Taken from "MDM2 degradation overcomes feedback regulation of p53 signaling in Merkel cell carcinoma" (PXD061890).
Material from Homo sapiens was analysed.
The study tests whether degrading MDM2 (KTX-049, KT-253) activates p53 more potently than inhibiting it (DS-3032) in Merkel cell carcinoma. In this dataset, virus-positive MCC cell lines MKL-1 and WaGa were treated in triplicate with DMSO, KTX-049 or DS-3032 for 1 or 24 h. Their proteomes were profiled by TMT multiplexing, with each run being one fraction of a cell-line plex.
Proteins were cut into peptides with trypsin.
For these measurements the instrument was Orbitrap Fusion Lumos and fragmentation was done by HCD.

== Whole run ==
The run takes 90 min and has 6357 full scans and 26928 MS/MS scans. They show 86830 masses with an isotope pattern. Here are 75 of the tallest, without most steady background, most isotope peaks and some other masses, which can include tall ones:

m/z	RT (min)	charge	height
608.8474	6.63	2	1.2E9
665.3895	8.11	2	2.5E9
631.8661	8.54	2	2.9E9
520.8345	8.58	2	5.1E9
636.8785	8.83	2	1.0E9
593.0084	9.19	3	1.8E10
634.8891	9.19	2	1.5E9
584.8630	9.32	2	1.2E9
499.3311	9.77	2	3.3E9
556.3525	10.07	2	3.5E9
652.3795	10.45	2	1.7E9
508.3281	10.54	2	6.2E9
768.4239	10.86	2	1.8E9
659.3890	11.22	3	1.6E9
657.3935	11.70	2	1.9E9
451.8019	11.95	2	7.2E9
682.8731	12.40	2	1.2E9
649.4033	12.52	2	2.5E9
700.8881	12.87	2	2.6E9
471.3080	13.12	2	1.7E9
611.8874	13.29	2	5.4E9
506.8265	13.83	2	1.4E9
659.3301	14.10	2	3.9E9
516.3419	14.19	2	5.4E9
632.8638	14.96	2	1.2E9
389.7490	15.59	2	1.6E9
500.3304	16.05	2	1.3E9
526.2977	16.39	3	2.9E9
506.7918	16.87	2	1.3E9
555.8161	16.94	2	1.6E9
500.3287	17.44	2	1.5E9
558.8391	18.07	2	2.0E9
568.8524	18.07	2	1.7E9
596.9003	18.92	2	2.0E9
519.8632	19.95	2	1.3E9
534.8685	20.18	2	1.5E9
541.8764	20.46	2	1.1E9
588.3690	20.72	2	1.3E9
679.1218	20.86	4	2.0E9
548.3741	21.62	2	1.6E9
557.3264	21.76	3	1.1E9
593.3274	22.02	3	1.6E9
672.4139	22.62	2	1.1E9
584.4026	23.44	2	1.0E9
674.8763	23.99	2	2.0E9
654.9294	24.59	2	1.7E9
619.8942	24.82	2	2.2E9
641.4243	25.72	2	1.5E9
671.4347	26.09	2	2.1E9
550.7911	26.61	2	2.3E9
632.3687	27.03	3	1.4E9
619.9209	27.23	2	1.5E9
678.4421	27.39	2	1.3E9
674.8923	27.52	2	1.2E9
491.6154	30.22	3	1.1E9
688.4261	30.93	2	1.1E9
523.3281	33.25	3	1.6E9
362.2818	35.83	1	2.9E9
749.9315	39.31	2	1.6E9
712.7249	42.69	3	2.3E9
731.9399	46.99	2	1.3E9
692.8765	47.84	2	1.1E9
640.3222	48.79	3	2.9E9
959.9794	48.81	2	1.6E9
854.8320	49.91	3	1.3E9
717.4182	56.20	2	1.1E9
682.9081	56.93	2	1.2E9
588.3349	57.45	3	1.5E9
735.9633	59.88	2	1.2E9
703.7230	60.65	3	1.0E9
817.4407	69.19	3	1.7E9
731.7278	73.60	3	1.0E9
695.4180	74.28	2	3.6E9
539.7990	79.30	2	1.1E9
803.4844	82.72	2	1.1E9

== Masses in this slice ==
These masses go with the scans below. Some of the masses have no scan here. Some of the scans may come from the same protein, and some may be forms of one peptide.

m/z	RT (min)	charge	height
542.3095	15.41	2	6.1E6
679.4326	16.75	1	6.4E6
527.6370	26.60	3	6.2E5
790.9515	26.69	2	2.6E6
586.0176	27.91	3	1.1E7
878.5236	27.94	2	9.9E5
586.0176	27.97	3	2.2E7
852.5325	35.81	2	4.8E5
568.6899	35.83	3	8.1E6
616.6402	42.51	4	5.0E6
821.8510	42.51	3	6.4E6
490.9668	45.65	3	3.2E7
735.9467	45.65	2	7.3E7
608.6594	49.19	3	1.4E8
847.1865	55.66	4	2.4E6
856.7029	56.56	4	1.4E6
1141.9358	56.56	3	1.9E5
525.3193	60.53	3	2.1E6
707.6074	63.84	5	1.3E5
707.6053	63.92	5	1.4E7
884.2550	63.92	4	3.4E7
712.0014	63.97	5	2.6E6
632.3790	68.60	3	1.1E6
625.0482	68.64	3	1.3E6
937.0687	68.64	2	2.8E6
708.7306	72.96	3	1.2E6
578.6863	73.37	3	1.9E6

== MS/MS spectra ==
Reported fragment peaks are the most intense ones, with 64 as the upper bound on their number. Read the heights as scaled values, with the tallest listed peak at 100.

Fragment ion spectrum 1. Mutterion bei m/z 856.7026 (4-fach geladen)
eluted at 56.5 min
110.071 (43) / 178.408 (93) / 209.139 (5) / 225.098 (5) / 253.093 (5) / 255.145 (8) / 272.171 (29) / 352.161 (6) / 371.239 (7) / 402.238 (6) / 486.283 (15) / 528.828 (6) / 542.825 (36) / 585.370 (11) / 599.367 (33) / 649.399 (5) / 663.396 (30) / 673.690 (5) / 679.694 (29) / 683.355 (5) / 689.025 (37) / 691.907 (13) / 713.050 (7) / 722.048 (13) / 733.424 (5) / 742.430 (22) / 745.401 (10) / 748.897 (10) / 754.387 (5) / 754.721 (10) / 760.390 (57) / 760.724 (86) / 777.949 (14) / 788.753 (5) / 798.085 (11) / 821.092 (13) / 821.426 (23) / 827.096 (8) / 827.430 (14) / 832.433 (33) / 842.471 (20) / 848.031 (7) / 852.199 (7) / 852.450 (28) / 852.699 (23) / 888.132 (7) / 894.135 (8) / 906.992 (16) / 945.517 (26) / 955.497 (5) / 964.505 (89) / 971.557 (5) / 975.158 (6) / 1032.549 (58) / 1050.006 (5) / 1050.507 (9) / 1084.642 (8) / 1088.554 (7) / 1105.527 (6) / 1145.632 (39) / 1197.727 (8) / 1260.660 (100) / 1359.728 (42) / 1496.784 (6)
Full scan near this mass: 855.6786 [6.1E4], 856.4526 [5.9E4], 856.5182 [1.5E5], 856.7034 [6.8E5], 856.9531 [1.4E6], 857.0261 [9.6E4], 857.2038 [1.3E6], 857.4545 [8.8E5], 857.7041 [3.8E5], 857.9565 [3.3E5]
Putative peptide: (tmtpro)-RPGTSPALLQGTAEEDHVDLSLSC(cam)TLVPR (prob. 98%)
From: Cyclin-dependent kinase inhibitor 1 (CDKN1A, P38936)
Peaks accounted for:
110.071 (43) = immonium H / 178.408 (93) = n/a / 209.139 (5) = n/a / 225.098 (5) = internal-DH-CO / 253.093 (5) = internal-DH / 255.145 (8) = y2-NH3 / 272.171 (29) = y2 / 352.161 (6) = internal-DHV / 371.239 (7) = y3 / 402.238 (6) = b5^2+ / 486.283 (15) = b7^2+ / 528.828 (6) = n/a / 542.825 (36) = b8^2+ / 585.370 (11) = y5 / 599.367 (33) = b9^2+ / 649.399 (5) = n/a / 663.396 (30) = b10^2+ / 673.690 (5) = n/a / 679.694 (29) = n/a / 683.355 (5) = n/a / 689.025 (37) = b17^3+ / 691.907 (13) = b11^2+ / 713.050 (7) = n/a / 722.048 (13) = b18^3+ / 733.424 (5) = b12-H2O^2+ / 742.430 (22) = b12^2+ / 745.401 (10) = y6 / 748.897 (10) = y13^2+ / 754.387 (5) = n/a / 754.721 (10) = n/a / 760.390 (57) = b19^3+ / 760.724 (86) = b19^3+ M+1 / 777.949 (14) = b13^2+ / 788.753 (5) = n/a / 798.085 (11) = b20^3+ / 821.092 (13) = n/a / 821.426 (23) = n/a / 827.096 (8) = b21^3+ / 827.430 (14) = b21^3+ M+1 / 832.433 (33) = y7 / 842.471 (20) = b14^2+ / 848.031 (7) = n/a / 852.199 (7) = p-H2O^4+ / 852.450 (28) = p-NH3^4+ / 852.699 (23) = p-NH3^4+ M+1 / 888.132 (7) = n/a / 894.135 (8) = n/a / 906.992 (16) = b15^2+ / 945.517 (26) = y8 / 955.497 (5) = b16-H2O^2+ / 964.505 (89) = b16^2+ / 971.557 (5) = b7 / 975.158 (6) = n/a / 1032.549 (58) = y9 / 1050.006 (5) = y19^2+ / 1050.507 (9) = y19^2+ M+1 / 1084.642 (8) = b8 / 1088.554 (7) = n/a / 1105.527 (6) = y20-NH3^2+ / 1145.632 (39) = y10 / 1197.727 (8) = b9 / 1260.660 (100) = y11 / 1359.728 (42) = y12 / 1496.784 (6) = y13

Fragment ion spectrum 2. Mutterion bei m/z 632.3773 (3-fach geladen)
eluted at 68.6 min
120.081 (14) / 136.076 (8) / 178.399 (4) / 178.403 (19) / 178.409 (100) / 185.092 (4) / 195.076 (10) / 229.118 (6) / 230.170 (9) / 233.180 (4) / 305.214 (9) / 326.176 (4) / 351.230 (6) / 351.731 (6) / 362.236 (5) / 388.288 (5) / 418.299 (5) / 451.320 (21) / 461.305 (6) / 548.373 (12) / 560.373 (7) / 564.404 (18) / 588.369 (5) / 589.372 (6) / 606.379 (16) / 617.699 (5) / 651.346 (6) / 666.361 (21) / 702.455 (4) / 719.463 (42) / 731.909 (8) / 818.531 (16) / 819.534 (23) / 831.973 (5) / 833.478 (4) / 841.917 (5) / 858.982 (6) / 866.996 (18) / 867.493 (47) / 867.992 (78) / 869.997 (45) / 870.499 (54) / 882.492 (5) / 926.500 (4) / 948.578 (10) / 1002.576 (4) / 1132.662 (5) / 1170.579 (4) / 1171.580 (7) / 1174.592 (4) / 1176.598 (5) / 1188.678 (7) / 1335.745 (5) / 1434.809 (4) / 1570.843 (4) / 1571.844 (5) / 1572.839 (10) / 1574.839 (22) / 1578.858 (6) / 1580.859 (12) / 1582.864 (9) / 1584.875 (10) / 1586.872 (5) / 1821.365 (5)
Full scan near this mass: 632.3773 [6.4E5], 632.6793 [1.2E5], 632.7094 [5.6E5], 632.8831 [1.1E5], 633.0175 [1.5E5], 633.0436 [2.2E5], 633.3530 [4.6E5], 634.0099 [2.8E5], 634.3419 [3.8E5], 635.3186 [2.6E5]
Putative peptide: (tmtpro)-GVVFSVTTVDLK(tmtpro) plus a sodium ion in place of a proton (+21.982 Da), site not determined (prob. 40%)
From: Chloride intracellular channel protein 4 (CLIC4, Q9Y696), if the peptide is right
Peaks accounted for:
120.081 (14) = immonium F / 136.076 (8) = n/a / 178.399 (4) = n/a / 178.403 (19) = n/a / 178.409 (100) = n/a / 185.092 (4) = n/a / 195.076 (10) = n/a / 229.118 (6) = n/a / 230.170 (9) = n/a / 233.180 (4) = n/a / 305.214 (9) = intact tag / 326.176 (4) = n/a / 351.230 (6) = n/a / 351.731 (6) = n/a / 362.236 (5) = b1 / 388.288 (5) = n/a / 418.299 (5) = n/a / 451.320 (21) = y1 / 461.305 (6) = b2 / 548.373 (12) = n/a / 560.373 (7) = b3 / 564.404 (18) = y2 / 588.369 (5) = n/a / 589.372 (6) = n/a / 606.379 (16) = n/a / 617.699 (5) = n/a / 651.346 (6) = n/a / 666.361 (21) = n/a / 702.455 (4) = n/a / 719.463 (42) = n/a / 731.909 (8) = n/a / 818.531 (16) = n/a / 819.534 (23) = n/a / 831.973 (5) = n/a / 833.478 (4) = n/a / 841.917 (5) = n/a / 858.982 (6) = n/a / 866.996 (18) = n/a / 867.493 (47) = n/a / 867.992 (78) = n/a / 869.997 (45) = n/a / 870.499 (54) = n/a / 882.492 (5) = n/a / 926.500 (4) = n/a / 948.578 (10) = n/a / 1002.576 (4) = y6 / 1132.662 (5) = n/a / 1170.579 (4) = n/a / 1171.580 (7) = n/a / 1174.592 (4) = n/a / 1176.598 (5) = n/a / 1188.678 (7) = y8 / 1335.745 (5) = y9 / 1434.809 (4) = y10 / 1570.843 (4) = n/a / 1571.844 (5) = n/a / 1572.839 (10) = n/a / 1574.839 (22) = n/a / 1578.858 (6) = n/a / 1580.859 (12) = n/a / 1582.864 (9) = n/a / 1584.875 (10) = n/a / 1586.872 (5) = n/a / 1821.365 (5) = n/a

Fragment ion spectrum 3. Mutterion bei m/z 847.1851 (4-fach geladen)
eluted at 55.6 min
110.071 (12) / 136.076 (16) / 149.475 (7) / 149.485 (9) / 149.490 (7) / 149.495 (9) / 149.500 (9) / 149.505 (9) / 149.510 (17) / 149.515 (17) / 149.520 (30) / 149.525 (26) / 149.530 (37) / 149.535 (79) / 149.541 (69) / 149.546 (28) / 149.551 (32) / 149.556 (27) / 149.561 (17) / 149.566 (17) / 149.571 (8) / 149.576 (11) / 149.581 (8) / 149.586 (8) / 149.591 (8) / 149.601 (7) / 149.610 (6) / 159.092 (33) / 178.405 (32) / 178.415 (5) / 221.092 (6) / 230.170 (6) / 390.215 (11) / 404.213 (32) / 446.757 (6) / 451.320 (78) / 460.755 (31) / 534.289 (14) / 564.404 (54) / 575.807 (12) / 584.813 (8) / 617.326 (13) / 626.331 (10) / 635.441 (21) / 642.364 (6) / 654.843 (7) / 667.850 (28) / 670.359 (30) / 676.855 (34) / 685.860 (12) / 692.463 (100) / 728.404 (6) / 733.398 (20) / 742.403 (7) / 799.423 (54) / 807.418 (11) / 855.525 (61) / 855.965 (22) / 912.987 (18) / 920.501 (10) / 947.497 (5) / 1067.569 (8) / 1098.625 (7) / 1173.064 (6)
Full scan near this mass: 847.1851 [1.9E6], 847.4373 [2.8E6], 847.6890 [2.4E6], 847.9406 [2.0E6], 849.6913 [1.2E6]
Putative peptide: (tmtpro)-NNHHLFTTTINLNSM(ox)NDGWYGALK(tmtpro) (prob. 99%)
From: Tight junction protein 1 (TJP1, Q07157)
Peaks accounted for:
110.071 (12) = immonium H / 136.076 (16) = immonium Y / 149.475 (7) = n/a / 149.485 (9) = n/a / 149.490 (7) = n/a / 149.495 (9) = n/a / 149.500 (9) = n/a / 149.505 (9) = n/a / 149.510 (17) = n/a / 149.515 (17) = n/a / 149.520 (30) = n/a / 149.525 (26) = n/a / 149.530 (37) = n/a / 149.535 (79) = n/a / 149.541 (69) = n/a / 149.546 (28) = n/a / 149.551 (32) = n/a / 149.556 (27) = n/a / 149.561 (17) = n/a / 149.566 (17) = n/a / 149.571 (8) = n/a / 149.576 (11) = n/a / 149.581 (8) = n/a / 149.586 (8) = n/a / 149.591 (8) = n/a / 149.601 (7) = n/a / 149.610 (6) = n/a / 159.092 (33) = immonium W / 178.405 (32) = n/a / 178.415 (5) = n/a / 221.092 (6) = internal-YG / 230.170 (6) = n/a / 390.215 (11) = b7^3+ / 404.213 (32) = b4^2+ / 446.757 (6) = n/a / 451.320 (78) = y1 / 460.755 (31) = b5^2+ / 534.289 (14) = b6^2+ / 564.404 (54) = y2 / 575.807 (12) = b7-H2O^2+ / 584.813 (8) = b7^2+ / 617.326 (13) = n/a / 626.331 (10) = b8-H2O^2+ / 635.441 (21) = y3 / 642.364 (6) = a3 / 654.843 (7) = n/a / 667.850 (28) = n/a / 670.359 (30) = b3 / 676.855 (34) = b9-H2O^2+ / 685.860 (12) = b9^2+ / 692.463 (100) = y4 / 728.404 (6) = n/a / 733.398 (20) = b10-H2O^2+ / 742.403 (7) = b10^2+ / 799.423 (54) = b11^2+ / 807.418 (11) = b4 / 855.525 (61) = y5 / 855.965 (22) = b12^2+ / 912.987 (18) = b13^2+ / 920.501 (10) = b5 / 947.497 (5) = b14-H2O^2+ / 1067.569 (8) = b6 / 1098.625 (7) = y7 / 1173.064 (6) = b18^2+

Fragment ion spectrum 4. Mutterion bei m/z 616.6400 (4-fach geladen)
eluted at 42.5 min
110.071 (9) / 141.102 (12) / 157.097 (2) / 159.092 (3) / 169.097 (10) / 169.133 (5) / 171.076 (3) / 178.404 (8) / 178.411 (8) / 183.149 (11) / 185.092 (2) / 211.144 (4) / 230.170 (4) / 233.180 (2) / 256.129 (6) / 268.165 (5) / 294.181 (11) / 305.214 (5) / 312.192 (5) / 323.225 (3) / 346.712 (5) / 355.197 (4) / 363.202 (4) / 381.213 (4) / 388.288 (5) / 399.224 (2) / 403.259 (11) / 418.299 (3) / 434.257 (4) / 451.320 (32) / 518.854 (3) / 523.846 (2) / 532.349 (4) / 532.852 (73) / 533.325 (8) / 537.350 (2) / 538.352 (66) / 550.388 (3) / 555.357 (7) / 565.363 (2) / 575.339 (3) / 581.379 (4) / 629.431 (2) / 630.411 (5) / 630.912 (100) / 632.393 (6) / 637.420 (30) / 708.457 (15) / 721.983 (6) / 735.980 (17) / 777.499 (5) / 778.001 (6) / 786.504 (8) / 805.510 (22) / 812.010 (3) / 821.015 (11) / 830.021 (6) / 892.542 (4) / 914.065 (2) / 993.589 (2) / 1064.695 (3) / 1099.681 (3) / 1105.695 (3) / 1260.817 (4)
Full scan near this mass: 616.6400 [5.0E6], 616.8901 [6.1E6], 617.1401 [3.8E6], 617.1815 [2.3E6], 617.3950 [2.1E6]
Putative peptide: (tmtpro)-EVVK(tmtpro)PVPITSPAVSK(tmtpro) (prob. 99%)
From: PDZ and LIM domain protein 5 (PDLIM5, Q96HC4)
Peaks accounted for:
110.071 (9) = n/a / 141.102 (12) = internal-PA-CO / 157.097 (2) = internal-SP-CO / 159.092 (3) = n/a / 169.097 (10) = internal-PA / 169.133 (5) = n/a / 171.076 (3) = n/a / 178.404 (8) = n/a / 178.411 (8) = n/a / 183.149 (11) = internal-PI-CO / 185.092 (2) = internal-SP / 211.144 (4) = internal-PI / 230.170 (4) = n/a / 233.180 (2) = n/a / 256.129 (6) = internal-SPA / 268.165 (5) = internal-PAV / 294.181 (11) = internal-PVP / 305.214 (5) = intact tag / 312.192 (5) = internal-PIT / 323.225 (3) = n/a / 346.712 (5) = n/a / 355.197 (4) = internal-SPAV / 363.202 (4) = n/a / 381.213 (4) = n/a / 388.288 (5) = n/a / 399.224 (2) = internal-PITS / 403.259 (11) = y5^2+ / 418.299 (3) = n/a / 434.257 (4) = b1 / 451.320 (32) = y1 / 518.854 (3) = n/a / 523.846 (2) = b4-H2O^2+ / 532.349 (4) = n/a / 532.852 (73) = b4^2+ / 533.325 (8) = b2 / 537.350 (2) = n/a / 538.352 (66) = y2 / 550.388 (3) = n/a / 555.357 (7) = n/a / 565.363 (2) = n/a / 575.339 (3) = n/a / 581.379 (4) = b5^2+ / 629.431 (2) = internal-VK(tmtpro)P / 630.411 (5) = n/a / 630.912 (100) = b6^2+ / 632.393 (6) = b3 / 637.420 (30) = y3 / 708.457 (15) = y4 / 721.983 (6) = n/a / 735.980 (17) = b8^2+ / 777.499 (5) = b9-H2O^2+ / 778.001 (6) = b9-H2O^2+ M+1 / 786.504 (8) = b9^2+ / 805.510 (22) = y5 / 812.010 (3) = n/a / 821.015 (11) = b10-H2O^2+ / 830.021 (6) = b10^2+ / 892.542 (4) = y6 / 914.065 (2) = b12^2+ / 993.589 (2) = y7 / 1064.695 (3) = b4 / 1099.681 (3) = n/a / 1105.695 (3) = n/a / 1260.817 (4) = b6

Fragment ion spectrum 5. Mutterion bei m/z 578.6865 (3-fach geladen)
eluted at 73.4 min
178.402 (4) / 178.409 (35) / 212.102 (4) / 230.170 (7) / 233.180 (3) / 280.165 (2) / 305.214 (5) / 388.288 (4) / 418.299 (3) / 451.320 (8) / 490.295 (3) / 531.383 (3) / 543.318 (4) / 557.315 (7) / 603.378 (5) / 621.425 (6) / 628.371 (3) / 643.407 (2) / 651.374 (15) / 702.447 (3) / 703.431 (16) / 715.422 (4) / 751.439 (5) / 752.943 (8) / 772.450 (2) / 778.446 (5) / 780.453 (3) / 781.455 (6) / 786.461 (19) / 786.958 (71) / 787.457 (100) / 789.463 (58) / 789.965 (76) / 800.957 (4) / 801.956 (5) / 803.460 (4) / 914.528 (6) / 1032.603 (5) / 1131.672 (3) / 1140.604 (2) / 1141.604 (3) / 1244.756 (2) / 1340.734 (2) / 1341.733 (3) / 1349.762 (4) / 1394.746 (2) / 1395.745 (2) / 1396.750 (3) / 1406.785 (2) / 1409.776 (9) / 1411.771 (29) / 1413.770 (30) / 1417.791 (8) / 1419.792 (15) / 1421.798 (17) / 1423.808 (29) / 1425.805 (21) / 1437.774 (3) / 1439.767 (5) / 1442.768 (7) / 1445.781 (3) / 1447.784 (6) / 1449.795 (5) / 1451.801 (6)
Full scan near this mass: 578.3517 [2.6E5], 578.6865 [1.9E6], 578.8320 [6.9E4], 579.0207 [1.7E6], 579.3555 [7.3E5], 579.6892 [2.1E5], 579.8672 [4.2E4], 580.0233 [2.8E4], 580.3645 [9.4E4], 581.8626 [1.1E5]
Putative peptide: (tmtpro)-GQLVFLEGLK(tmtpro) with a sodium ion in place of a proton (+21.982 Da); the site is not settled (prob. 40%)
From: Elongator complex protein 6 (ELP6, Q0PNE2), if the peptide is right
Peaks accounted for:
178.402 (4) = n/a / 178.409 (35) = n/a / 212.102 (4) = n/a / 230.170 (7) = n/a / 233.180 (3) = n/a / 280.165 (2) = n/a / 305.214 (5) = intact tag / 388.288 (4) = n/a / 418.299 (3) = n/a / 451.320 (8) = y1 / 490.295 (3) = b2 / 531.383 (3) = n/a / 543.318 (4) = n/a / 557.315 (7) = n/a / 603.378 (5) = b3 / 621.425 (6) = y3 / 628.371 (3) = n/a / 643.407 (2) = n/a / 651.374 (15) = n/a / 702.447 (3) = b4 / 703.431 (16) = n/a / 715.422 (4) = n/a / 751.439 (5) = n/a / 752.943 (8) = n/a / 772.450 (2) = y4 / 778.446 (5) = n/a / 780.453 (3) = n/a / 781.455 (6) = n/a / 786.461 (19) = n/a / 786.958 (71) = n/a / 787.457 (100) = n/a / 789.463 (58) = n/a / 789.965 (76) = n/a / 800.957 (4) = n/a / 801.956 (5) = n/a / 803.460 (4) = n/a / 914.528 (6) = n/a / 1032.603 (5) = y6 / 1131.672 (3) = y7 / 1140.604 (2) = n/a / 1141.604 (3) = n/a / 1244.756 (2) = y8 / 1340.734 (2) = n/a / 1341.733 (3) = n/a / 1349.762 (4) = n/a / 1394.746 (2) = n/a / 1395.745 (2) = n/a / 1396.750 (3) = n/a / 1406.785 (2) = n/a / 1409.776 (9) = n/a / 1411.771 (29) = n/a / 1413.770 (30) = n/a / 1417.791 (8) = n/a / 1419.792 (15) = n/a / 1421.798 (17) = n/a / 1423.808 (29) = n/a / 1425.805 (21) = n/a / 1437.774 (3) = n/a / 1439.767 (5) = n/a / 1442.768 (7) = n/a / 1445.781 (3) = n/a / 1447.784 (6) = n/a / 1449.795 (5) = n/a / 1451.801 (6) = n/a

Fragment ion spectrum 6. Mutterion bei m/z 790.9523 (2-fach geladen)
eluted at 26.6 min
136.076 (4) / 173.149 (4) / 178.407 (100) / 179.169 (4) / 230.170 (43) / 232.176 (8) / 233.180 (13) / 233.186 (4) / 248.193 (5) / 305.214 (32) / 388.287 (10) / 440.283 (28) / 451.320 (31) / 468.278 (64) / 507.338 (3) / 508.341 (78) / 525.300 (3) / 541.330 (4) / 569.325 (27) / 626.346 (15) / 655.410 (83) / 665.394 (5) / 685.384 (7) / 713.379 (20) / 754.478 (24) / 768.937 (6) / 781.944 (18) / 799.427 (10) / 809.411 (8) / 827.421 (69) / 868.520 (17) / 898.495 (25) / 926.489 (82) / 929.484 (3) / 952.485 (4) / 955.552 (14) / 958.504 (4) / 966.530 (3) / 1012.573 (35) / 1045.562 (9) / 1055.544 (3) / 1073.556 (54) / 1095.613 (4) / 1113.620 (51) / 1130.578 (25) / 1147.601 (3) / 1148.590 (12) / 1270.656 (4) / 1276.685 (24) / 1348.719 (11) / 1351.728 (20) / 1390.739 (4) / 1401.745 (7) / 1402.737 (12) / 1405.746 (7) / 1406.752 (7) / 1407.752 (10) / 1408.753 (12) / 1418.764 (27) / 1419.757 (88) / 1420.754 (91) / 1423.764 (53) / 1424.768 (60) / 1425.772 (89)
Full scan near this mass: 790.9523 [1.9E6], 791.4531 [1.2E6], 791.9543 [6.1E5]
Putative peptide: (tmtpro)-YTGSNVFGK(tmtpro) (prob. 99%)
From: Inactive ubiquitin thioesterase OTULINL (OTULINL, Q9NUU6)
Peaks accounted for:
136.076 (4) = immonium Y / 173.149 (4) = n/a / 178.407 (100) = n/a / 179.169 (4) = n/a / 230.170 (43) = n/a / 232.176 (8) = n/a / 233.180 (13) = n/a / 233.186 (4) = n/a / 248.193 (5) = n/a / 305.214 (32) = intact tag / 388.287 (10) = n/a / 440.283 (28) = a1 / 451.320 (31) = y1 / 468.278 (64) = b1 / 507.338 (3) = n/a / 508.341 (78) = y2 / 525.300 (3) = n/a / 541.330 (4) = a2 / 569.325 (27) = b2 / 626.346 (15) = b3 / 655.410 (83) = y3 / 665.394 (5) = n/a / 685.384 (7) = a4 / 713.379 (20) = b4 / 754.478 (24) = y4 / 768.937 (6) = n/a / 781.944 (18) = p-H2O^2+ / 799.427 (10) = a5 / 809.411 (8) = b5-H2O / 827.421 (69) = b5 / 868.520 (17) = y5 / 898.495 (25) = a6 / 926.489 (82) = b6 / 929.484 (3) = n/a / 952.485 (4) = n/a / 955.552 (14) = y6 / 958.504 (4) = n/a / 966.530 (3) = n/a / 1012.573 (35) = y7 / 1045.562 (9) = a7 / 1055.544 (3) = b7-H2O / 1073.556 (54) = b7 / 1095.613 (4) = y8-H2O / 1113.620 (51) = y8 / 1130.578 (25) = b8 / 1147.601 (3) = n/a / 1148.590 (12) = n/a / 1270.656 (4) = n/a / 1276.685 (24) = n/a / 1348.719 (11) = n/a / 1351.728 (20) = n/a / 1390.739 (4) = n/a / 1401.745 (7) = n/a / 1402.737 (12) = n/a / 1405.746 (7) = n/a / 1406.752 (7) = n/a / 1407.752 (10) = n/a / 1408.753 (12) = n/a / 1418.764 (27) = n/a / 1419.757 (88) = n/a / 1420.754 (91) = n/a / 1423.764 (53) = n/a / 1424.768 (60) = n/a / 1425.772 (89) = n/a

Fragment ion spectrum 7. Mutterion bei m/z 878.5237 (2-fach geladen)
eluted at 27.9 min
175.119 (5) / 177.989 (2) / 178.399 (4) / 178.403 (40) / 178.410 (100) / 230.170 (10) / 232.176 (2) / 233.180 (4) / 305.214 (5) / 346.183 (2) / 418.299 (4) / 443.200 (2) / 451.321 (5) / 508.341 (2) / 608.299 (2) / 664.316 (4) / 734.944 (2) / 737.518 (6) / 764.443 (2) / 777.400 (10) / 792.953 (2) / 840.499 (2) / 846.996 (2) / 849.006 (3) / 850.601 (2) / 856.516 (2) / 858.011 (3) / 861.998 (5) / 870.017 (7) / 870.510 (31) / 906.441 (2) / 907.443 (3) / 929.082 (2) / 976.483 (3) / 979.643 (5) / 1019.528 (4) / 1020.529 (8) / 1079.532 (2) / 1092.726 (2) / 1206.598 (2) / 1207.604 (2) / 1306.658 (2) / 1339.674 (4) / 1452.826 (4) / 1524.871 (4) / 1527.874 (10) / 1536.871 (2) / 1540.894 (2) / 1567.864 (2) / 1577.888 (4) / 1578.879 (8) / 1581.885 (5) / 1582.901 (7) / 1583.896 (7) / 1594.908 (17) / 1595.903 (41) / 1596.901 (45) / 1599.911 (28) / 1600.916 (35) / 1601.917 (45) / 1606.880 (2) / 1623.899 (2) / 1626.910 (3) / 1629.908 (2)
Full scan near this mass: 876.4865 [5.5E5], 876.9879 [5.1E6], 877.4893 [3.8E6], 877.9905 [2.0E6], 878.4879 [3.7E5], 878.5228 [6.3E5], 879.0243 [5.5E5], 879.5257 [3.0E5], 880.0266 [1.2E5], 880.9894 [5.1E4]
Putative peptide: (tmtpro)-K(tmtpro)LEIGFNGNR (prob. 90%)
From: Transmembrane 9 superfamily member 3 (TM9SF3, Q9HD45)
Peaks accounted for:
175.119 (5) = y1 / 177.989 (2) = n/a / 178.399 (4) = n/a / 178.403 (40) = n/a / 178.410 (100) = n/a / 230.170 (10) = n/a / 232.176 (2) = n/a / 233.180 (4) = n/a / 305.214 (5) = intact tag / 346.183 (2) = y3 / 418.299 (4) = n/a / 443.200 (2) = y4-NH3 / 451.321 (5) = n/a / 508.341 (2) = n/a / 608.299 (2) = n/a / 664.316 (4) = y6 / 734.944 (2) = n/a / 737.518 (6) = b1 / 764.443 (2) = n/a / 777.400 (10) = y7 / 792.953 (2) = n/a / 840.499 (2) = n/a / 846.996 (2) = n/a / 849.006 (3) = n/a / 850.601 (2) = b2 / 856.516 (2) = n/a / 858.011 (3) = n/a / 861.998 (5) = n/a / 870.017 (7) = n/a / 870.510 (31) = n/a / 906.441 (2) = y8 / 907.443 (3) = n/a / 929.082 (2) = n/a / 976.483 (3) = n/a / 979.643 (5) = b3 / 1019.528 (4) = y9 / 1020.529 (8) = n/a / 1079.532 (2) = n/a / 1092.726 (2) = b4 / 1206.598 (2) = n/a / 1207.604 (2) = n/a / 1306.658 (2) = n/a / 1339.674 (4) = n/a / 1452.826 (4) = n/a / 1524.871 (4) = n/a / 1527.874 (10) = n/a / 1536.871 (2) = n/a / 1540.894 (2) = n/a / 1567.864 (2) = n/a / 1577.888 (4) = n/a / 1578.879 (8) = n/a / 1581.885 (5) = n/a / 1582.901 (7) = n/a / 1583.896 (7) = n/a / 1594.908 (17) = n/a / 1595.903 (41) = n/a / 1596.901 (45) = n/a / 1599.911 (28) = n/a / 1600.916 (35) = n/a / 1601.917 (45) = n/a / 1606.880 (2) = n/a / 1623.899 (2) = n/a / 1626.910 (3) = n/a / 1629.908 (2) = n/a

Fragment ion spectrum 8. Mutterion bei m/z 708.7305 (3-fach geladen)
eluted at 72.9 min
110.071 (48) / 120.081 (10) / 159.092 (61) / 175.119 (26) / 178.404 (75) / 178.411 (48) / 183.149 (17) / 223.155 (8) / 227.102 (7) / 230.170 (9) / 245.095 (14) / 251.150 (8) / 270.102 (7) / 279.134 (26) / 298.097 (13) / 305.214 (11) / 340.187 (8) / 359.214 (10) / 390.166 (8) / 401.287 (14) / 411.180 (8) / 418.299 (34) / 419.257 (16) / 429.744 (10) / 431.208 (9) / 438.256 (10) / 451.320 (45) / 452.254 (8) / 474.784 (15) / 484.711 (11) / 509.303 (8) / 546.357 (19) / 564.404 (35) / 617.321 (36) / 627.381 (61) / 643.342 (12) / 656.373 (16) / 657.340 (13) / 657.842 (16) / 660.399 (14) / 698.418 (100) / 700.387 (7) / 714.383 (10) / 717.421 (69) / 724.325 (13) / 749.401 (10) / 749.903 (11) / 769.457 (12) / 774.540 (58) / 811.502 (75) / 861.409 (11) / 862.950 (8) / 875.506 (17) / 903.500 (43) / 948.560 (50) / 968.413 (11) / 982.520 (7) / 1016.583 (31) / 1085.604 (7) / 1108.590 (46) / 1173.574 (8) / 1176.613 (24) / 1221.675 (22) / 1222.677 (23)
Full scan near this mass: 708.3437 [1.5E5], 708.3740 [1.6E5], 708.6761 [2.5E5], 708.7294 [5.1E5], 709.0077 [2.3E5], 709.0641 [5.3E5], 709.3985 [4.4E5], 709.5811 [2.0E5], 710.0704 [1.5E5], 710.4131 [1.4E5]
Putative peptide: (tmtpro)-IQNGWLC(cam)HLAPEIIR (prob. 99%)
From: Kinase suppressor of Ras 2 (KSR2, Q6VAB6)
Peaks accounted for:
110.071 (48) = immonium H / 120.081 (10) = n/a / 159.092 (61) = immonium W / 175.119 (26) = y1 / 178.404 (75) = n/a / 178.411 (48) = n/a / 183.149 (17) = n/a / 223.155 (8) = internal-HL-CO / 227.102 (7) = internal-PE / 230.170 (9) = n/a / 245.095 (14) = n/a / 251.150 (8) = internal-HL / 270.102 (7) = internal-C(cam)H-CO / 279.134 (26) = n/a / 298.097 (13) = internal-C(cam)H / 305.214 (11) = intact tag / 340.187 (8) = internal-PEI / 359.214 (10) = n/a / 390.166 (8) = n/a / 401.287 (14) = y3 / 411.180 (8) = internal-LC(cam)H / 418.299 (34) = b1 / 419.257 (16) = n/a / 429.744 (10) = n/a / 431.208 (9) = n/a / 438.256 (10) = n/a / 451.320 (45) = n/a / 452.254 (8) = n/a / 474.784 (15) = y8^2+ / 484.711 (11) = n/a / 509.303 (8) = n/a / 546.357 (19) = b2 / 564.404 (35) = n/a / 617.321 (36) = n/a / 627.381 (61) = y5 / 643.342 (12) = n/a / 656.373 (16) = n/a / 657.340 (13) = b8^2+ / 657.842 (16) = b8^2+ M+1 / 660.399 (14) = b3 / 698.418 (100) = y6 / 700.387 (7) = b4-NH3 / 714.383 (10) = n/a / 717.421 (69) = b4 / 724.325 (13) = n/a / 749.401 (10) = b10^2+ / 749.903 (11) = b10^2+ M+1 / 769.457 (12) = n/a / 774.540 (58) = n/a / 811.502 (75) = y7 / 861.409 (11) = n/a / 862.950 (8) = n/a / 875.506 (17) = a5 / 903.500 (43) = b5 / 948.560 (50) = y8 / 968.413 (11) = n/a / 982.520 (7) = n/a / 1016.583 (31) = b6 / 1085.604 (7) = n/a / 1108.590 (46) = y9 / 1173.574 (8) = n/a / 1176.613 (24) = b7 / 1221.675 (22) = y10 / 1222.677 (23) = y10 M+1

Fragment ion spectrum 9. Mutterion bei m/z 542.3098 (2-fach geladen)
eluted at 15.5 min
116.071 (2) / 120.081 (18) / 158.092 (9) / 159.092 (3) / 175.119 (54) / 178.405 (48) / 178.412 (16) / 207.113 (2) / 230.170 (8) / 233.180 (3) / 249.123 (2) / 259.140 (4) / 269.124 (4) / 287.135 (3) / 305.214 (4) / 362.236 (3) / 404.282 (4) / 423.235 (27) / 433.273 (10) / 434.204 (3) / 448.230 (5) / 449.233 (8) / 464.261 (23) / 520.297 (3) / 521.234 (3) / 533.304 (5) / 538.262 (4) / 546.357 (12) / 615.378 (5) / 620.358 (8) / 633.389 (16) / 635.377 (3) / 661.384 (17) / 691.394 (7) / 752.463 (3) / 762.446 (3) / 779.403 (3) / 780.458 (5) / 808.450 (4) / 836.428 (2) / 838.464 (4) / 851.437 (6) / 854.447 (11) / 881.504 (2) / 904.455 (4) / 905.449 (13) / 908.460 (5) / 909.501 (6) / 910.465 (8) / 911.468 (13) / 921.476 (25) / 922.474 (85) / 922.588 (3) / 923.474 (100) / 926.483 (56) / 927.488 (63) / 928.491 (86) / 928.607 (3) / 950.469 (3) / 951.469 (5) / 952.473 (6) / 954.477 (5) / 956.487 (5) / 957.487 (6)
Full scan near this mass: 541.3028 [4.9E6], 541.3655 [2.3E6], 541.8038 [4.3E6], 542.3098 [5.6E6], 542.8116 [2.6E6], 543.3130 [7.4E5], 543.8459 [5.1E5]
Putative peptide: (tmtpro)-GALSFER (prob. 98%)
From: WD and tetratricopeptide repeats protein 1 (WDTC1, Q8N5D0)
Peaks accounted for:
116.071 (2) = n/a / 120.081 (18) = immonium F / 158.092 (9) = y1-NH3 / 159.092 (3) = n/a / 175.119 (54) = y1 / 178.405 (48) = n/a / 178.412 (16) = n/a / 207.113 (2) = n/a / 230.170 (8) = n/a / 233.180 (3) = n/a / 249.123 (2) = n/a / 259.140 (4) = n/a / 269.124 (4) = n/a / 287.135 (3) = y2-NH3 / 305.214 (4) = intact tag / 362.236 (3) = b1 / 404.282 (4) = n/a / 423.235 (27) = n/a / 433.273 (10) = b2 / 434.204 (3) = y3-NH3 / 448.230 (5) = n/a / 449.233 (8) = n/a / 464.261 (23) = n/a / 520.297 (3) = n/a / 521.234 (3) = y4-NH3 / 533.304 (5) = p-H2O^2+ / 538.262 (4) = y4 / 546.357 (12) = b3 / 615.378 (5) = b4-H2O / 620.358 (8) = n/a / 633.389 (16) = b4 / 635.377 (3) = n/a / 661.384 (17) = n/a / 691.394 (7) = n/a / 752.463 (3) = a5 / 762.446 (3) = b5-H2O / 779.403 (3) = n/a / 780.458 (5) = b5 / 808.450 (4) = n/a / 836.428 (2) = n/a / 838.464 (4) = n/a / 851.437 (6) = n/a / 854.447 (11) = n/a / 881.504 (2) = a6 / 904.455 (4) = n/a / 905.449 (13) = n/a / 908.460 (5) = n/a / 909.501 (6) = b6 / 910.465 (8) = n/a / 911.468 (13) = n/a / 921.476 (25) = n/a / 922.474 (85) = n/a / 922.588 (3) = n/a / 923.474 (100) = n/a / 926.483 (56) = n/a / 927.488 (63) = n/a / 928.491 (86) = n/a / 928.607 (3) = n/a / 950.469 (3) = n/a / 951.469 (5) = n/a / 952.473 (6) = n/a / 954.477 (5) = n/a / 956.487 (5) = n/a / 957.487 (6) = n/a

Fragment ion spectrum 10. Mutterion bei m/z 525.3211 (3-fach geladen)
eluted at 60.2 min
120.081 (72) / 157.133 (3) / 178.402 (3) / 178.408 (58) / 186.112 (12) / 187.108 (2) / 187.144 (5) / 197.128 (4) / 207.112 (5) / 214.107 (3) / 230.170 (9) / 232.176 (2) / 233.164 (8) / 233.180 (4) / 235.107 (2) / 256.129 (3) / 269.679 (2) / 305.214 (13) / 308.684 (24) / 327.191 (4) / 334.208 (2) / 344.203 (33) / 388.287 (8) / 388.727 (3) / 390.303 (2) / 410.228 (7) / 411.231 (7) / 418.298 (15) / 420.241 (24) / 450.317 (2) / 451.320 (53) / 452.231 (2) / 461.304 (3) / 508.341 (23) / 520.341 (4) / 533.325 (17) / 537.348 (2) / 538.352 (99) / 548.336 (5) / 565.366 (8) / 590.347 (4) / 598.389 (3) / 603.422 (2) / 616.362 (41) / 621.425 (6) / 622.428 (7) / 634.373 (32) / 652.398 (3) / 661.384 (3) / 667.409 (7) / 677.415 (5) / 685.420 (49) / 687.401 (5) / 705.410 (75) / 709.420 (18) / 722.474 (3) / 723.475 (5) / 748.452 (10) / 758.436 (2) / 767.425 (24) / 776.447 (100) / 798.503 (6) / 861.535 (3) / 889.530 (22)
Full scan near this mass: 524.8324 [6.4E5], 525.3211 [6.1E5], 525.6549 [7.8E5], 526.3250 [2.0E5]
Putative peptide: (tmtpro)-DITAALFSK(tmtpro) (prob. 99%)
From: WD and tetratricopeptide repeats protein 1 (WDTC1, Q8N5D0)
Peaks accounted for:
120.081 (72) = immonium F / 157.133 (3) = n/a / 178.402 (3) = n/a / 178.408 (58) = n/a / 186.112 (12) = n/a / 187.108 (2) = n/a / 187.144 (5) = n/a / 197.128 (4) = n/a / 207.112 (5) = internal-FS-CO / 214.107 (3) = n/a / 230.170 (9) = n/a / 232.176 (2) = n/a / 233.164 (8) = n/a / 233.180 (4) = n/a / 235.107 (2) = internal-FS / 256.129 (3) = n/a / 269.679 (2) = y2^2+ / 305.214 (13) = intact tag / 308.684 (24) = n/a / 327.191 (4) = n/a / 334.208 (2) = y3-H2O^2+ / 344.203 (33) = n/a / 388.287 (8) = n/a / 388.727 (3) = n/a / 390.303 (2) = n/a / 410.228 (7) = n/a / 411.231 (7) = n/a / 418.298 (15) = n/a / 420.241 (24) = b1 / 450.317 (2) = n/a / 451.320 (53) = y1 / 452.231 (2) = n/a / 461.304 (3) = n/a / 508.341 (23) = n/a / 520.341 (4) = y2-H2O / 533.325 (17) = b2 / 537.348 (2) = n/a / 538.352 (99) = y2 / 548.336 (5) = n/a / 565.366 (8) = n/a / 590.347 (4) = n/a / 598.389 (3) = n/a / 603.422 (2) = n/a / 616.362 (41) = b3-H2O / 621.425 (6) = n/a / 622.428 (7) = n/a / 634.373 (32) = b3 / 652.398 (3) = n/a / 661.384 (3) = n/a / 667.409 (7) = y3-H2O / 677.415 (5) = a4 / 685.420 (49) = y3 / 687.401 (5) = b4-H2O / 705.410 (75) = b4 / 709.420 (18) = n/a / 722.474 (3) = n/a / 723.475 (5) = n/a / 748.452 (10) = a5 / 758.436 (2) = b5-H2O / 767.425 (24) = n/a / 776.447 (100) = b5 / 798.503 (6) = y4 / 861.535 (3) = a6 / 889.530 (22) = b6

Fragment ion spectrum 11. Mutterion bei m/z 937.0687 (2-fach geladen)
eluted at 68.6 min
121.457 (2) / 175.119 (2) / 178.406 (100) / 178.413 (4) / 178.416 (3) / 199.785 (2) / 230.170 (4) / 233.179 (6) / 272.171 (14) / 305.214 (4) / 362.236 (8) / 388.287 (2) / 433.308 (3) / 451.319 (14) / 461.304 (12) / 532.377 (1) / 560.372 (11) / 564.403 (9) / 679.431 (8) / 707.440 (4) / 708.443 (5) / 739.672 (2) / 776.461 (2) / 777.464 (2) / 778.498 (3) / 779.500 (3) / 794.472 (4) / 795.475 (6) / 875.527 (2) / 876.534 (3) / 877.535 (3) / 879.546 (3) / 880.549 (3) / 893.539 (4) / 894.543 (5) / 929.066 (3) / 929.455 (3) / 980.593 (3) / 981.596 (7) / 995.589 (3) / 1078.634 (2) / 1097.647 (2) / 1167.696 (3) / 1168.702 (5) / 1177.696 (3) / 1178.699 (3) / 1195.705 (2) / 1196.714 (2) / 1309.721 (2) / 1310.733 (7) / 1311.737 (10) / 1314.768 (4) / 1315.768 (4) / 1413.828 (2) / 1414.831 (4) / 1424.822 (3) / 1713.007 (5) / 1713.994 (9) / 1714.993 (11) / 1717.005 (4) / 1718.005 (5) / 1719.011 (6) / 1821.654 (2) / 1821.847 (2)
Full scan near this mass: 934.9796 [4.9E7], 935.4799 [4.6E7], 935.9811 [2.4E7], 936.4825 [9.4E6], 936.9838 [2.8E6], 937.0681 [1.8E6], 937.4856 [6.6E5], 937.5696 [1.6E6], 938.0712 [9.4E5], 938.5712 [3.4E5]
Putative peptide: (tmtpro)-GVVFSVTTVDLK(tmtpro) (prob. 99%)
From: Chloride intracellular channel protein 4 (CLIC4, Q9Y696)
Peaks accounted for:
121.457 (2) = n/a / 175.119 (2) = n/a / 178.406 (100) = n/a / 178.413 (4) = n/a / 178.416 (3) = n/a / 199.785 (2) = n/a / 230.170 (4) = n/a / 233.179 (6) = n/a / 272.171 (14) = n/a / 305.214 (4) = intact tag / 362.236 (8) = b1 / 388.287 (2) = n/a / 433.308 (3) = a2 / 451.319 (14) = y1 / 461.304 (12) = b2 / 532.377 (1) = a3 / 560.372 (11) = b3 / 564.403 (9) = y2 / 679.431 (8) = y3 / 707.440 (4) = b4 / 708.443 (5) = n/a / 739.672 (2) = n/a / 776.461 (2) = b5-H2O / 777.464 (2) = n/a / 778.498 (3) = y4 / 779.500 (3) = y4 M+1 / 794.472 (4) = b5 / 795.475 (6) = n/a / 875.527 (2) = b6-H2O / 876.534 (3) = n/a / 877.535 (3) = n/a / 879.546 (3) = y5 / 880.549 (3) = n/a / 893.539 (4) = b6 / 894.543 (5) = n/a / 929.066 (3) = n/a / 929.455 (3) = n/a / 980.593 (3) = y6 / 981.596 (7) = n/a / 995.589 (3) = n/a / 1078.634 (2) = n/a / 1097.647 (2) = n/a / 1167.696 (3) = n/a / 1168.702 (5) = n/a / 1177.696 (3) = n/a / 1178.699 (3) = n/a / 1195.705 (2) = n/a / 1196.714 (2) = n/a / 1309.721 (2) = b10 / 1310.733 (7) = n/a / 1311.737 (10) = n/a / 1314.768 (4) = n/a / 1315.768 (4) = n/a / 1413.828 (2) = n/a / 1414.831 (4) = n/a / 1424.822 (3) = n/a / 1713.007 (5) = n/a / 1713.994 (9) = n/a / 1714.993 (11) = n/a / 1717.005 (4) = n/a / 1718.005 (5) = n/a / 1719.011 (6) = n/a / 1821.654 (2) = n/a / 1821.847 (2) = n/a

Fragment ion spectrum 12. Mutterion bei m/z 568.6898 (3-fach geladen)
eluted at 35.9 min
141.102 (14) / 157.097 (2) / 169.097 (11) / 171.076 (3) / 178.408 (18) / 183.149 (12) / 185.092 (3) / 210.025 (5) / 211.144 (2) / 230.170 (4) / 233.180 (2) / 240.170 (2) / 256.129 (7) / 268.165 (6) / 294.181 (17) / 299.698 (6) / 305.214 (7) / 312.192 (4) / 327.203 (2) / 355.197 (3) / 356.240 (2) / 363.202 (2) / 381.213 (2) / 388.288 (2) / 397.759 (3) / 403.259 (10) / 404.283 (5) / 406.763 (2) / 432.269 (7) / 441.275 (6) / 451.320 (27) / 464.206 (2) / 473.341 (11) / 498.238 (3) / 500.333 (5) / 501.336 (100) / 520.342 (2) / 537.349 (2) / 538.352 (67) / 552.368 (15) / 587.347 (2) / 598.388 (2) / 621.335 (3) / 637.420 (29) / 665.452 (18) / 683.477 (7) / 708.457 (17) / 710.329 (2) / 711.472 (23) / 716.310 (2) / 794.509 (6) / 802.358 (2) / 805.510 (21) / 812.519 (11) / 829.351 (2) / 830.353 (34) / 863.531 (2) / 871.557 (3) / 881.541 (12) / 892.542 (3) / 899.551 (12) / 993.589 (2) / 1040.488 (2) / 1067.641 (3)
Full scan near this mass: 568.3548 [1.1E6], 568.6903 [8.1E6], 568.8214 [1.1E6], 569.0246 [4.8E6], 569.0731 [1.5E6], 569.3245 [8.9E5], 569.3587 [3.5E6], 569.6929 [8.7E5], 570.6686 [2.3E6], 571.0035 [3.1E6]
Against scan 4, the neutral mass is about 759.48 Da lighter. The peaks in common include scan 4's y1, y2, y3, y4, y5, y5^2+, y6 and y7. Shifted by that mass: that scan's b6 to 501.336 (b2 here).
Putative peptide: (tmtpro)-PVPITSPAVSK(tmtpro) (prob. 99%)
From: PDZ and LIM domain protein 5 (PDLIM5, Q96HC4)
Peaks accounted for:
141.102 (14) = internal-PA-CO / 157.097 (2) = internal-SP-CO / 169.097 (11) = internal-PA / 171.076 (3) = n/a / 178.408 (18) = n/a / 183.149 (12) = internal-PI-CO / 185.092 (3) = internal-SP / 210.025 (5) = n/a / 211.144 (2) = internal-PI / 230.170 (4) = n/a / 233.180 (2) = n/a / 240.170 (2) = n/a / 256.129 (7) = internal-SPA / 268.165 (6) = internal-PAV / 294.181 (17) = internal-PIT-H2O / 299.698 (6) = n/a / 305.214 (7) = intact tag / 312.192 (4) = internal-PIT / 327.203 (2) = n/a / 355.197 (3) = internal-SPAV / 356.240 (2) = n/a / 363.202 (2) = n/a / 381.213 (2) = n/a / 388.288 (2) = n/a / 397.759 (3) = n/a / 403.259 (10) = y5^2+ / 404.283 (5) = n/a / 406.763 (2) = n/a / 432.269 (7) = n/a / 441.275 (6) = n/a / 451.320 (27) = y1 / 464.206 (2) = n/a / 473.341 (11) = a2 / 498.238 (3) = n/a / 500.333 (5) = n/a / 501.336 (100) = b2 / 520.342 (2) = y2-H2O / 537.349 (2) = n/a / 538.352 (67) = y2 / 552.368 (15) = n/a / 587.347 (2) = n/a / 598.388 (2) = b3 / 621.335 (3) = n/a / 637.420 (29) = y3 / 665.452 (18) = n/a / 683.477 (7) = a4 / 708.457 (17) = y4 / 710.329 (2) = n/a / 711.472 (23) = b4 / 716.310 (2) = n/a / 794.509 (6) = b5-H2O / 802.358 (2) = n/a / 805.510 (21) = y5 / 812.519 (11) = b5 / 829.351 (2) = n/a / 830.353 (34) = n/a / 863.531 (2) = n/a / 871.557 (3) = a6 / 881.541 (12) = b6-H2O / 892.542 (3) = y6 / 899.551 (12) = b6 / 993.589 (2) = y7 / 1040.488 (2) = n/a / 1067.641 (3) = b8

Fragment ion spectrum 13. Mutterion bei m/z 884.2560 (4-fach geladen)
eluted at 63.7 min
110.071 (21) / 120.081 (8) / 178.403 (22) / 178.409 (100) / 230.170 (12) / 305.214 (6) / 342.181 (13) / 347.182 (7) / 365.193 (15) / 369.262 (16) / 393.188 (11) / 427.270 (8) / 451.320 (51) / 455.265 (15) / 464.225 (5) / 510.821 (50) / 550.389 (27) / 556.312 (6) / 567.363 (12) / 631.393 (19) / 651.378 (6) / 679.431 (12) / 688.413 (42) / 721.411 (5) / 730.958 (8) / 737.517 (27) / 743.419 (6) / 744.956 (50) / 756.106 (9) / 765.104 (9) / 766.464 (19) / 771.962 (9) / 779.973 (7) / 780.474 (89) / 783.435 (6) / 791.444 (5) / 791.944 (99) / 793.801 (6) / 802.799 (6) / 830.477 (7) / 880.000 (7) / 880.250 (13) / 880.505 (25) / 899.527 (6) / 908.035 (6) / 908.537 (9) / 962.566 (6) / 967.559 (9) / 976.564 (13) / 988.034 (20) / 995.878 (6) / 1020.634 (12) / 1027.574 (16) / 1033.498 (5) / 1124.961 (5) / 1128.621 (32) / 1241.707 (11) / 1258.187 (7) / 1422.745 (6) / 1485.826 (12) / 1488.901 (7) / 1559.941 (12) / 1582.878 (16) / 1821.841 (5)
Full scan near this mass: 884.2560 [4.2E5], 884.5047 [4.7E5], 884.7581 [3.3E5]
Putative peptide: (tmtpro)-K(tmtpro)PADLQNLAPGTHPPFITFNSEVK(tmtpro) (prob. 99%)
From: Chloride intracellular channel protein 4 (CLIC4, Q9Y696)
Peaks accounted for:
110.071 (21) = immonium H / 120.081 (8) = immonium F / 178.403 (22) = n/a / 178.409 (100) = n/a / 230.170 (12) = n/a / 305.214 (6) = intact tag / 342.181 (13) = internal-PPF / 347.182 (7) = n/a / 365.193 (15) = n/a / 369.262 (16) = b1^2+ / 393.188 (11) = internal-PGTH / 427.270 (8) = n/a / 451.320 (51) = y1 / 455.265 (15) = internal-PPFI / 464.225 (5) = n/a / 510.821 (50) = b4^2+ / 550.389 (27) = y2 / 556.312 (6) = internal-PPFIT / 567.363 (12) = b5^2+ / 631.393 (19) = b6^2+ / 651.378 (6) = b13^3+ / 679.431 (12) = y3 / 688.413 (42) = b7^2+ / 721.411 (5) = n/a / 730.958 (8) = n/a / 737.517 (27) = b1 / 743.419 (6) = y10^2+ / 744.956 (50) = b8^2+ / 756.106 (9) = n/a / 765.104 (9) = b16^3+ / 766.464 (19) = y4 / 771.962 (9) = b9-NH3^2+ / 779.973 (7) = n/a / 780.474 (89) = b9^2+ / 783.435 (6) = y11-NH3^2+ / 791.444 (5) = n/a / 791.944 (99) = y11^2+ / 793.801 (6) = n/a / 802.799 (6) = b17^3+ / 830.477 (7) = n/a / 880.000 (7) = p-NH3^4+ / 880.250 (13) = p-NH3^4+ M+1 / 880.505 (25) = y5 / 899.527 (6) = b12-NH3^2+ / 908.035 (6) = b12^2+ / 908.537 (9) = b12^2+ M+1 / 962.566 (6) = n/a / 967.559 (9) = b13-H2O^2+ / 976.564 (13) = b13^2+ / 988.034 (20) = y15^2+ / 995.878 (6) = n/a / 1020.634 (12) = b4 / 1027.574 (16) = y6 / 1033.498 (5) = n/a / 1124.961 (5) = n/a / 1128.621 (32) = y7 / 1241.707 (11) = y8 / 1258.187 (7) = n/a / 1422.745 (6) = n/a / 1485.826 (12) = y10 / 1488.901 (7) = b8 / 1559.941 (12) = b9 / 1582.878 (16) = y11 / 1821.841 (5) = n/a

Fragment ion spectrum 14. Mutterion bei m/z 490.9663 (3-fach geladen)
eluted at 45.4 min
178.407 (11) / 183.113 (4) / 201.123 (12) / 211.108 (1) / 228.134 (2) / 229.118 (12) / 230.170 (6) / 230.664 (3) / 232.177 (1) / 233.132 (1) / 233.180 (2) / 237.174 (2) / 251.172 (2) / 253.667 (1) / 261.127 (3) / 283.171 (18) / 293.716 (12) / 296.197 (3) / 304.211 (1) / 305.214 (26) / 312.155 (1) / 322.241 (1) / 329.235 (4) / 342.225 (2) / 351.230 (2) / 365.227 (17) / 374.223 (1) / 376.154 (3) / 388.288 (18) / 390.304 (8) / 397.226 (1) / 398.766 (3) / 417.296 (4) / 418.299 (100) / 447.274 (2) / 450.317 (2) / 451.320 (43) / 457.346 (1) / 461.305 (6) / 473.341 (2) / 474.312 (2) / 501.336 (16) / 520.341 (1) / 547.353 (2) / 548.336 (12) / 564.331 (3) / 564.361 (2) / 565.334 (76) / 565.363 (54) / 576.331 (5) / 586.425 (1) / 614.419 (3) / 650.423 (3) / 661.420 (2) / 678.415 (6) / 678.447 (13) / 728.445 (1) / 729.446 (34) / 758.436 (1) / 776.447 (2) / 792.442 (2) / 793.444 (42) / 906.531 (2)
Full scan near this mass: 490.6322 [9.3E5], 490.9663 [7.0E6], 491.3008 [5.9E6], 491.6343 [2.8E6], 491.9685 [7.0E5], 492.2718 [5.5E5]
Putative peptide: (tmtpro)-LM(ox)LDLNK(tmtpro) (prob. 99%)
From: Trifunctional enzyme subunit beta, mitochondrial (HADHB, P55084)
Peaks accounted for:
178.407 (11) = n/a / 183.113 (4) = n/a / 201.123 (12) = internal-LD-CO / 211.108 (1) = n/a / 228.134 (2) = internal-LN / 229.118 (12) = internal-LD / 230.170 (6) = n/a / 230.664 (3) = n/a / 232.177 (1) = n/a / 233.132 (1) = internal-M(ox)L-CO / 233.180 (2) = n/a / 237.174 (2) = n/a / 251.172 (2) = n/a / 253.667 (1) = n/a / 261.127 (3) = internal-M(ox)L / 283.171 (18) = n/a / 293.716 (12) = n/a / 296.197 (3) = n/a / 304.211 (1) = n/a / 305.214 (26) = intact tag / 312.155 (1) = n/a / 322.241 (1) = n/a / 329.235 (4) = n/a / 342.225 (2) = n/a / 351.230 (2) = n/a / 365.227 (17) = n/a / 374.223 (1) = n/a / 376.154 (3) = internal-M(ox)LD / 388.288 (18) = n/a / 390.304 (8) = a1 / 397.226 (1) = n/a / 398.766 (3) = n/a / 417.296 (4) = n/a / 418.299 (100) = b1 / 447.274 (2) = n/a / 450.317 (2) = n/a / 451.320 (43) = y1 / 457.346 (1) = n/a / 461.305 (6) = n/a / 473.341 (2) = n/a / 474.312 (2) = n/a / 501.336 (16) = b2-CH4SO / 520.341 (1) = n/a / 547.353 (2) = y2-H2O / 548.336 (12) = y2-NH3 / 564.331 (3) = n/a / 564.361 (2) = n/a / 565.334 (76) = b2 / 565.363 (54) = y2 / 576.331 (5) = n/a / 586.425 (1) = n/a / 614.419 (3) = b3-CH4SO / 650.423 (3) = a3 / 661.420 (2) = y3-NH3 / 678.415 (6) = b3 / 678.447 (13) = y3 / 728.445 (1) = n/a / 729.446 (34) = b4-CH4SO / 758.436 (1) = n/a / 776.447 (2) = y4-NH3 / 792.442 (2) = n/a / 793.444 (42) = b4 / 906.531 (2) = b5

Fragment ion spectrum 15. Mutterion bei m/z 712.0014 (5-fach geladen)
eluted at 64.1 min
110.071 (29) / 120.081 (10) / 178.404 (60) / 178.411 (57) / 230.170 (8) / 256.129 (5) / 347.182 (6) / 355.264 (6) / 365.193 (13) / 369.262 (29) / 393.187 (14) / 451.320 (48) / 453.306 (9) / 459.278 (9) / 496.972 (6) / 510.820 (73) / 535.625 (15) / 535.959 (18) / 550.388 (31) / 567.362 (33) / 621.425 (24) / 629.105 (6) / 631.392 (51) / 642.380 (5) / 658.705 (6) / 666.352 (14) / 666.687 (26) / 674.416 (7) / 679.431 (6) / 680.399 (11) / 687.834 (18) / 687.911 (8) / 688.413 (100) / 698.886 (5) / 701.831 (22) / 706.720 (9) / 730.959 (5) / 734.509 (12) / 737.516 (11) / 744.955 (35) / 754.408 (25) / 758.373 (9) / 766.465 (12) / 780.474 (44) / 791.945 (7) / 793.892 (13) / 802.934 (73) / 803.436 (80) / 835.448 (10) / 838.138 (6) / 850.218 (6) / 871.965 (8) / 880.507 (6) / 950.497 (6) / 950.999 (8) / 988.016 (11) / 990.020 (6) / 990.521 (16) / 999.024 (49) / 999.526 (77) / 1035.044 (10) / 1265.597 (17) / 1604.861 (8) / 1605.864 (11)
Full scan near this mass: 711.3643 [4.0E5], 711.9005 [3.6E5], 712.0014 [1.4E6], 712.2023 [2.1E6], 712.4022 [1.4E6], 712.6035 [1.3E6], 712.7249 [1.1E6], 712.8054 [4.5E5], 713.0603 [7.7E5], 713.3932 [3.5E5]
Putative peptide: no reliable match

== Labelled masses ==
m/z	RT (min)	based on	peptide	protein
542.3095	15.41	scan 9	(tmtpro)-GALSFER	WDTC1
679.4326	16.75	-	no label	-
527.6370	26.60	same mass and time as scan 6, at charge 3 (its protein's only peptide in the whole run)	(tmtpro)-YTGSNVFGK(tmtpro)	OTULINL (rests on one peptide)
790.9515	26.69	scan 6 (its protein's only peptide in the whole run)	(tmtpro)-YTGSNVFGK(tmtpro)	OTULINL (rests on one peptide)
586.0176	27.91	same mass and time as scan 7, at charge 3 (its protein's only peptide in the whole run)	(tmtpro)-K(tmtpro)LEIGFNGNR	TM9SF3 (rests on one peptide)
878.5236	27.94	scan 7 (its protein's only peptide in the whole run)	(tmtpro)-K(tmtpro)LEIGFNGNR	TM9SF3 (rests on one peptide)
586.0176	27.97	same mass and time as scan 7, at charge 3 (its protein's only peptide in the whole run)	(tmtpro)-K(tmtpro)LEIGFNGNR	TM9SF3 (rests on one peptide)
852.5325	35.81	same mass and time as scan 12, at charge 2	(tmtpro)-PVPITSPAVSK(tmtpro)	PDLIM5
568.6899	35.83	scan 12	(tmtpro)-PVPITSPAVSK(tmtpro)	PDLIM5
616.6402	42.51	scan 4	(tmtpro)-EVVK(tmtpro)PVPITSPAVSK(tmtpro)	PDLIM5
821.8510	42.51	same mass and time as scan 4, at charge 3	(tmtpro)-EVVK(tmtpro)PVPITSPAVSK(tmtpro)	PDLIM5
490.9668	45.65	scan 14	(tmtpro)-LM(ox)LDLNK(tmtpro)	HADHB
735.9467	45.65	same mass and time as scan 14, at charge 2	(tmtpro)-LM(ox)LDLNK(tmtpro)	HADHB
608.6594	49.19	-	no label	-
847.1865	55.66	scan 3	(tmtpro)-NNHHLFTTTINLNSM(ox)NDGWYGALK(tmtpro)	TJP1
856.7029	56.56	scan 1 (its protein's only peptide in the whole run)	(tmtpro)-RPGTSPALLQGTAEEDHVDLSLSC(cam)TLVPR	CDKN1A (rests on one peptide)
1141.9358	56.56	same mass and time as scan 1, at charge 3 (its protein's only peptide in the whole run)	(tmtpro)-RPGTSPALLQGTAEEDHVDLSLSC(cam)TLVPR	CDKN1A (rests on one peptide)
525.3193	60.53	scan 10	(tmtpro)-DITAALFSK(tmtpro)	WDTC1
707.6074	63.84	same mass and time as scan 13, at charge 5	(tmtpro)-K(tmtpro)PADLQNLAPGTHPPFITFNSEVK(tmtpro)	CLIC4
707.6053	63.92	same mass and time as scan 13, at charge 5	(tmtpro)-K(tmtpro)PADLQNLAPGTHPPFITFNSEVK(tmtpro)	CLIC4
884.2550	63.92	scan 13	(tmtpro)-K(tmtpro)PADLQNLAPGTHPPFITFNSEVK(tmtpro)	CLIC4
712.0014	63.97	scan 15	no label	-
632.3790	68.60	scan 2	(tmtpro)-GVVFSVTTVDLK(tmtpro) with a sodium ion in place of a proton (+21.982 Da); the site is not settled (only a guess)	CLIC4, if the peptide is right
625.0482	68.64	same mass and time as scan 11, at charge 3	(tmtpro)-GVVFSVTTVDLK(tmtpro)	CLIC4
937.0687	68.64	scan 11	(tmtpro)-GVVFSVTTVDLK(tmtpro)	CLIC4
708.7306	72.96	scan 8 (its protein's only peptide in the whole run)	(tmtpro)-IQNGWLC(cam)HLAPEIIR	KSR2 (rests on one peptide)
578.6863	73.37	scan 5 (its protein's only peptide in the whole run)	(tmtpro)-GQLVFLEGLK(tmtpro) with a sodium ion in place of a proton (+21.982 Da) (unlocalised) (only a guess)	ELP6, if the peptide is right (rests on one peptide)

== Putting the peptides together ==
- Scans 4 and 12: 2 peptides of PDZ and LIM domain protein 5 (PDLIM5, Q96HC4). These scans cover residues 102-116 of its 596 residues.
- Scans 9 and 10: 2 peptides of WD and tetratricopeptide repeats protein 1 (WDTC1, Q8N5D0). These scans cover residues 19-25 and 478-486 of its 677 residues.
- Scans 11 and 13: 2 peptides of Chloride intracellular channel protein 4 (CLIC4, Q9Y696). These scans cover residues 49-60 and 62-85 of its 253 residues. Scan 2 may belong here too.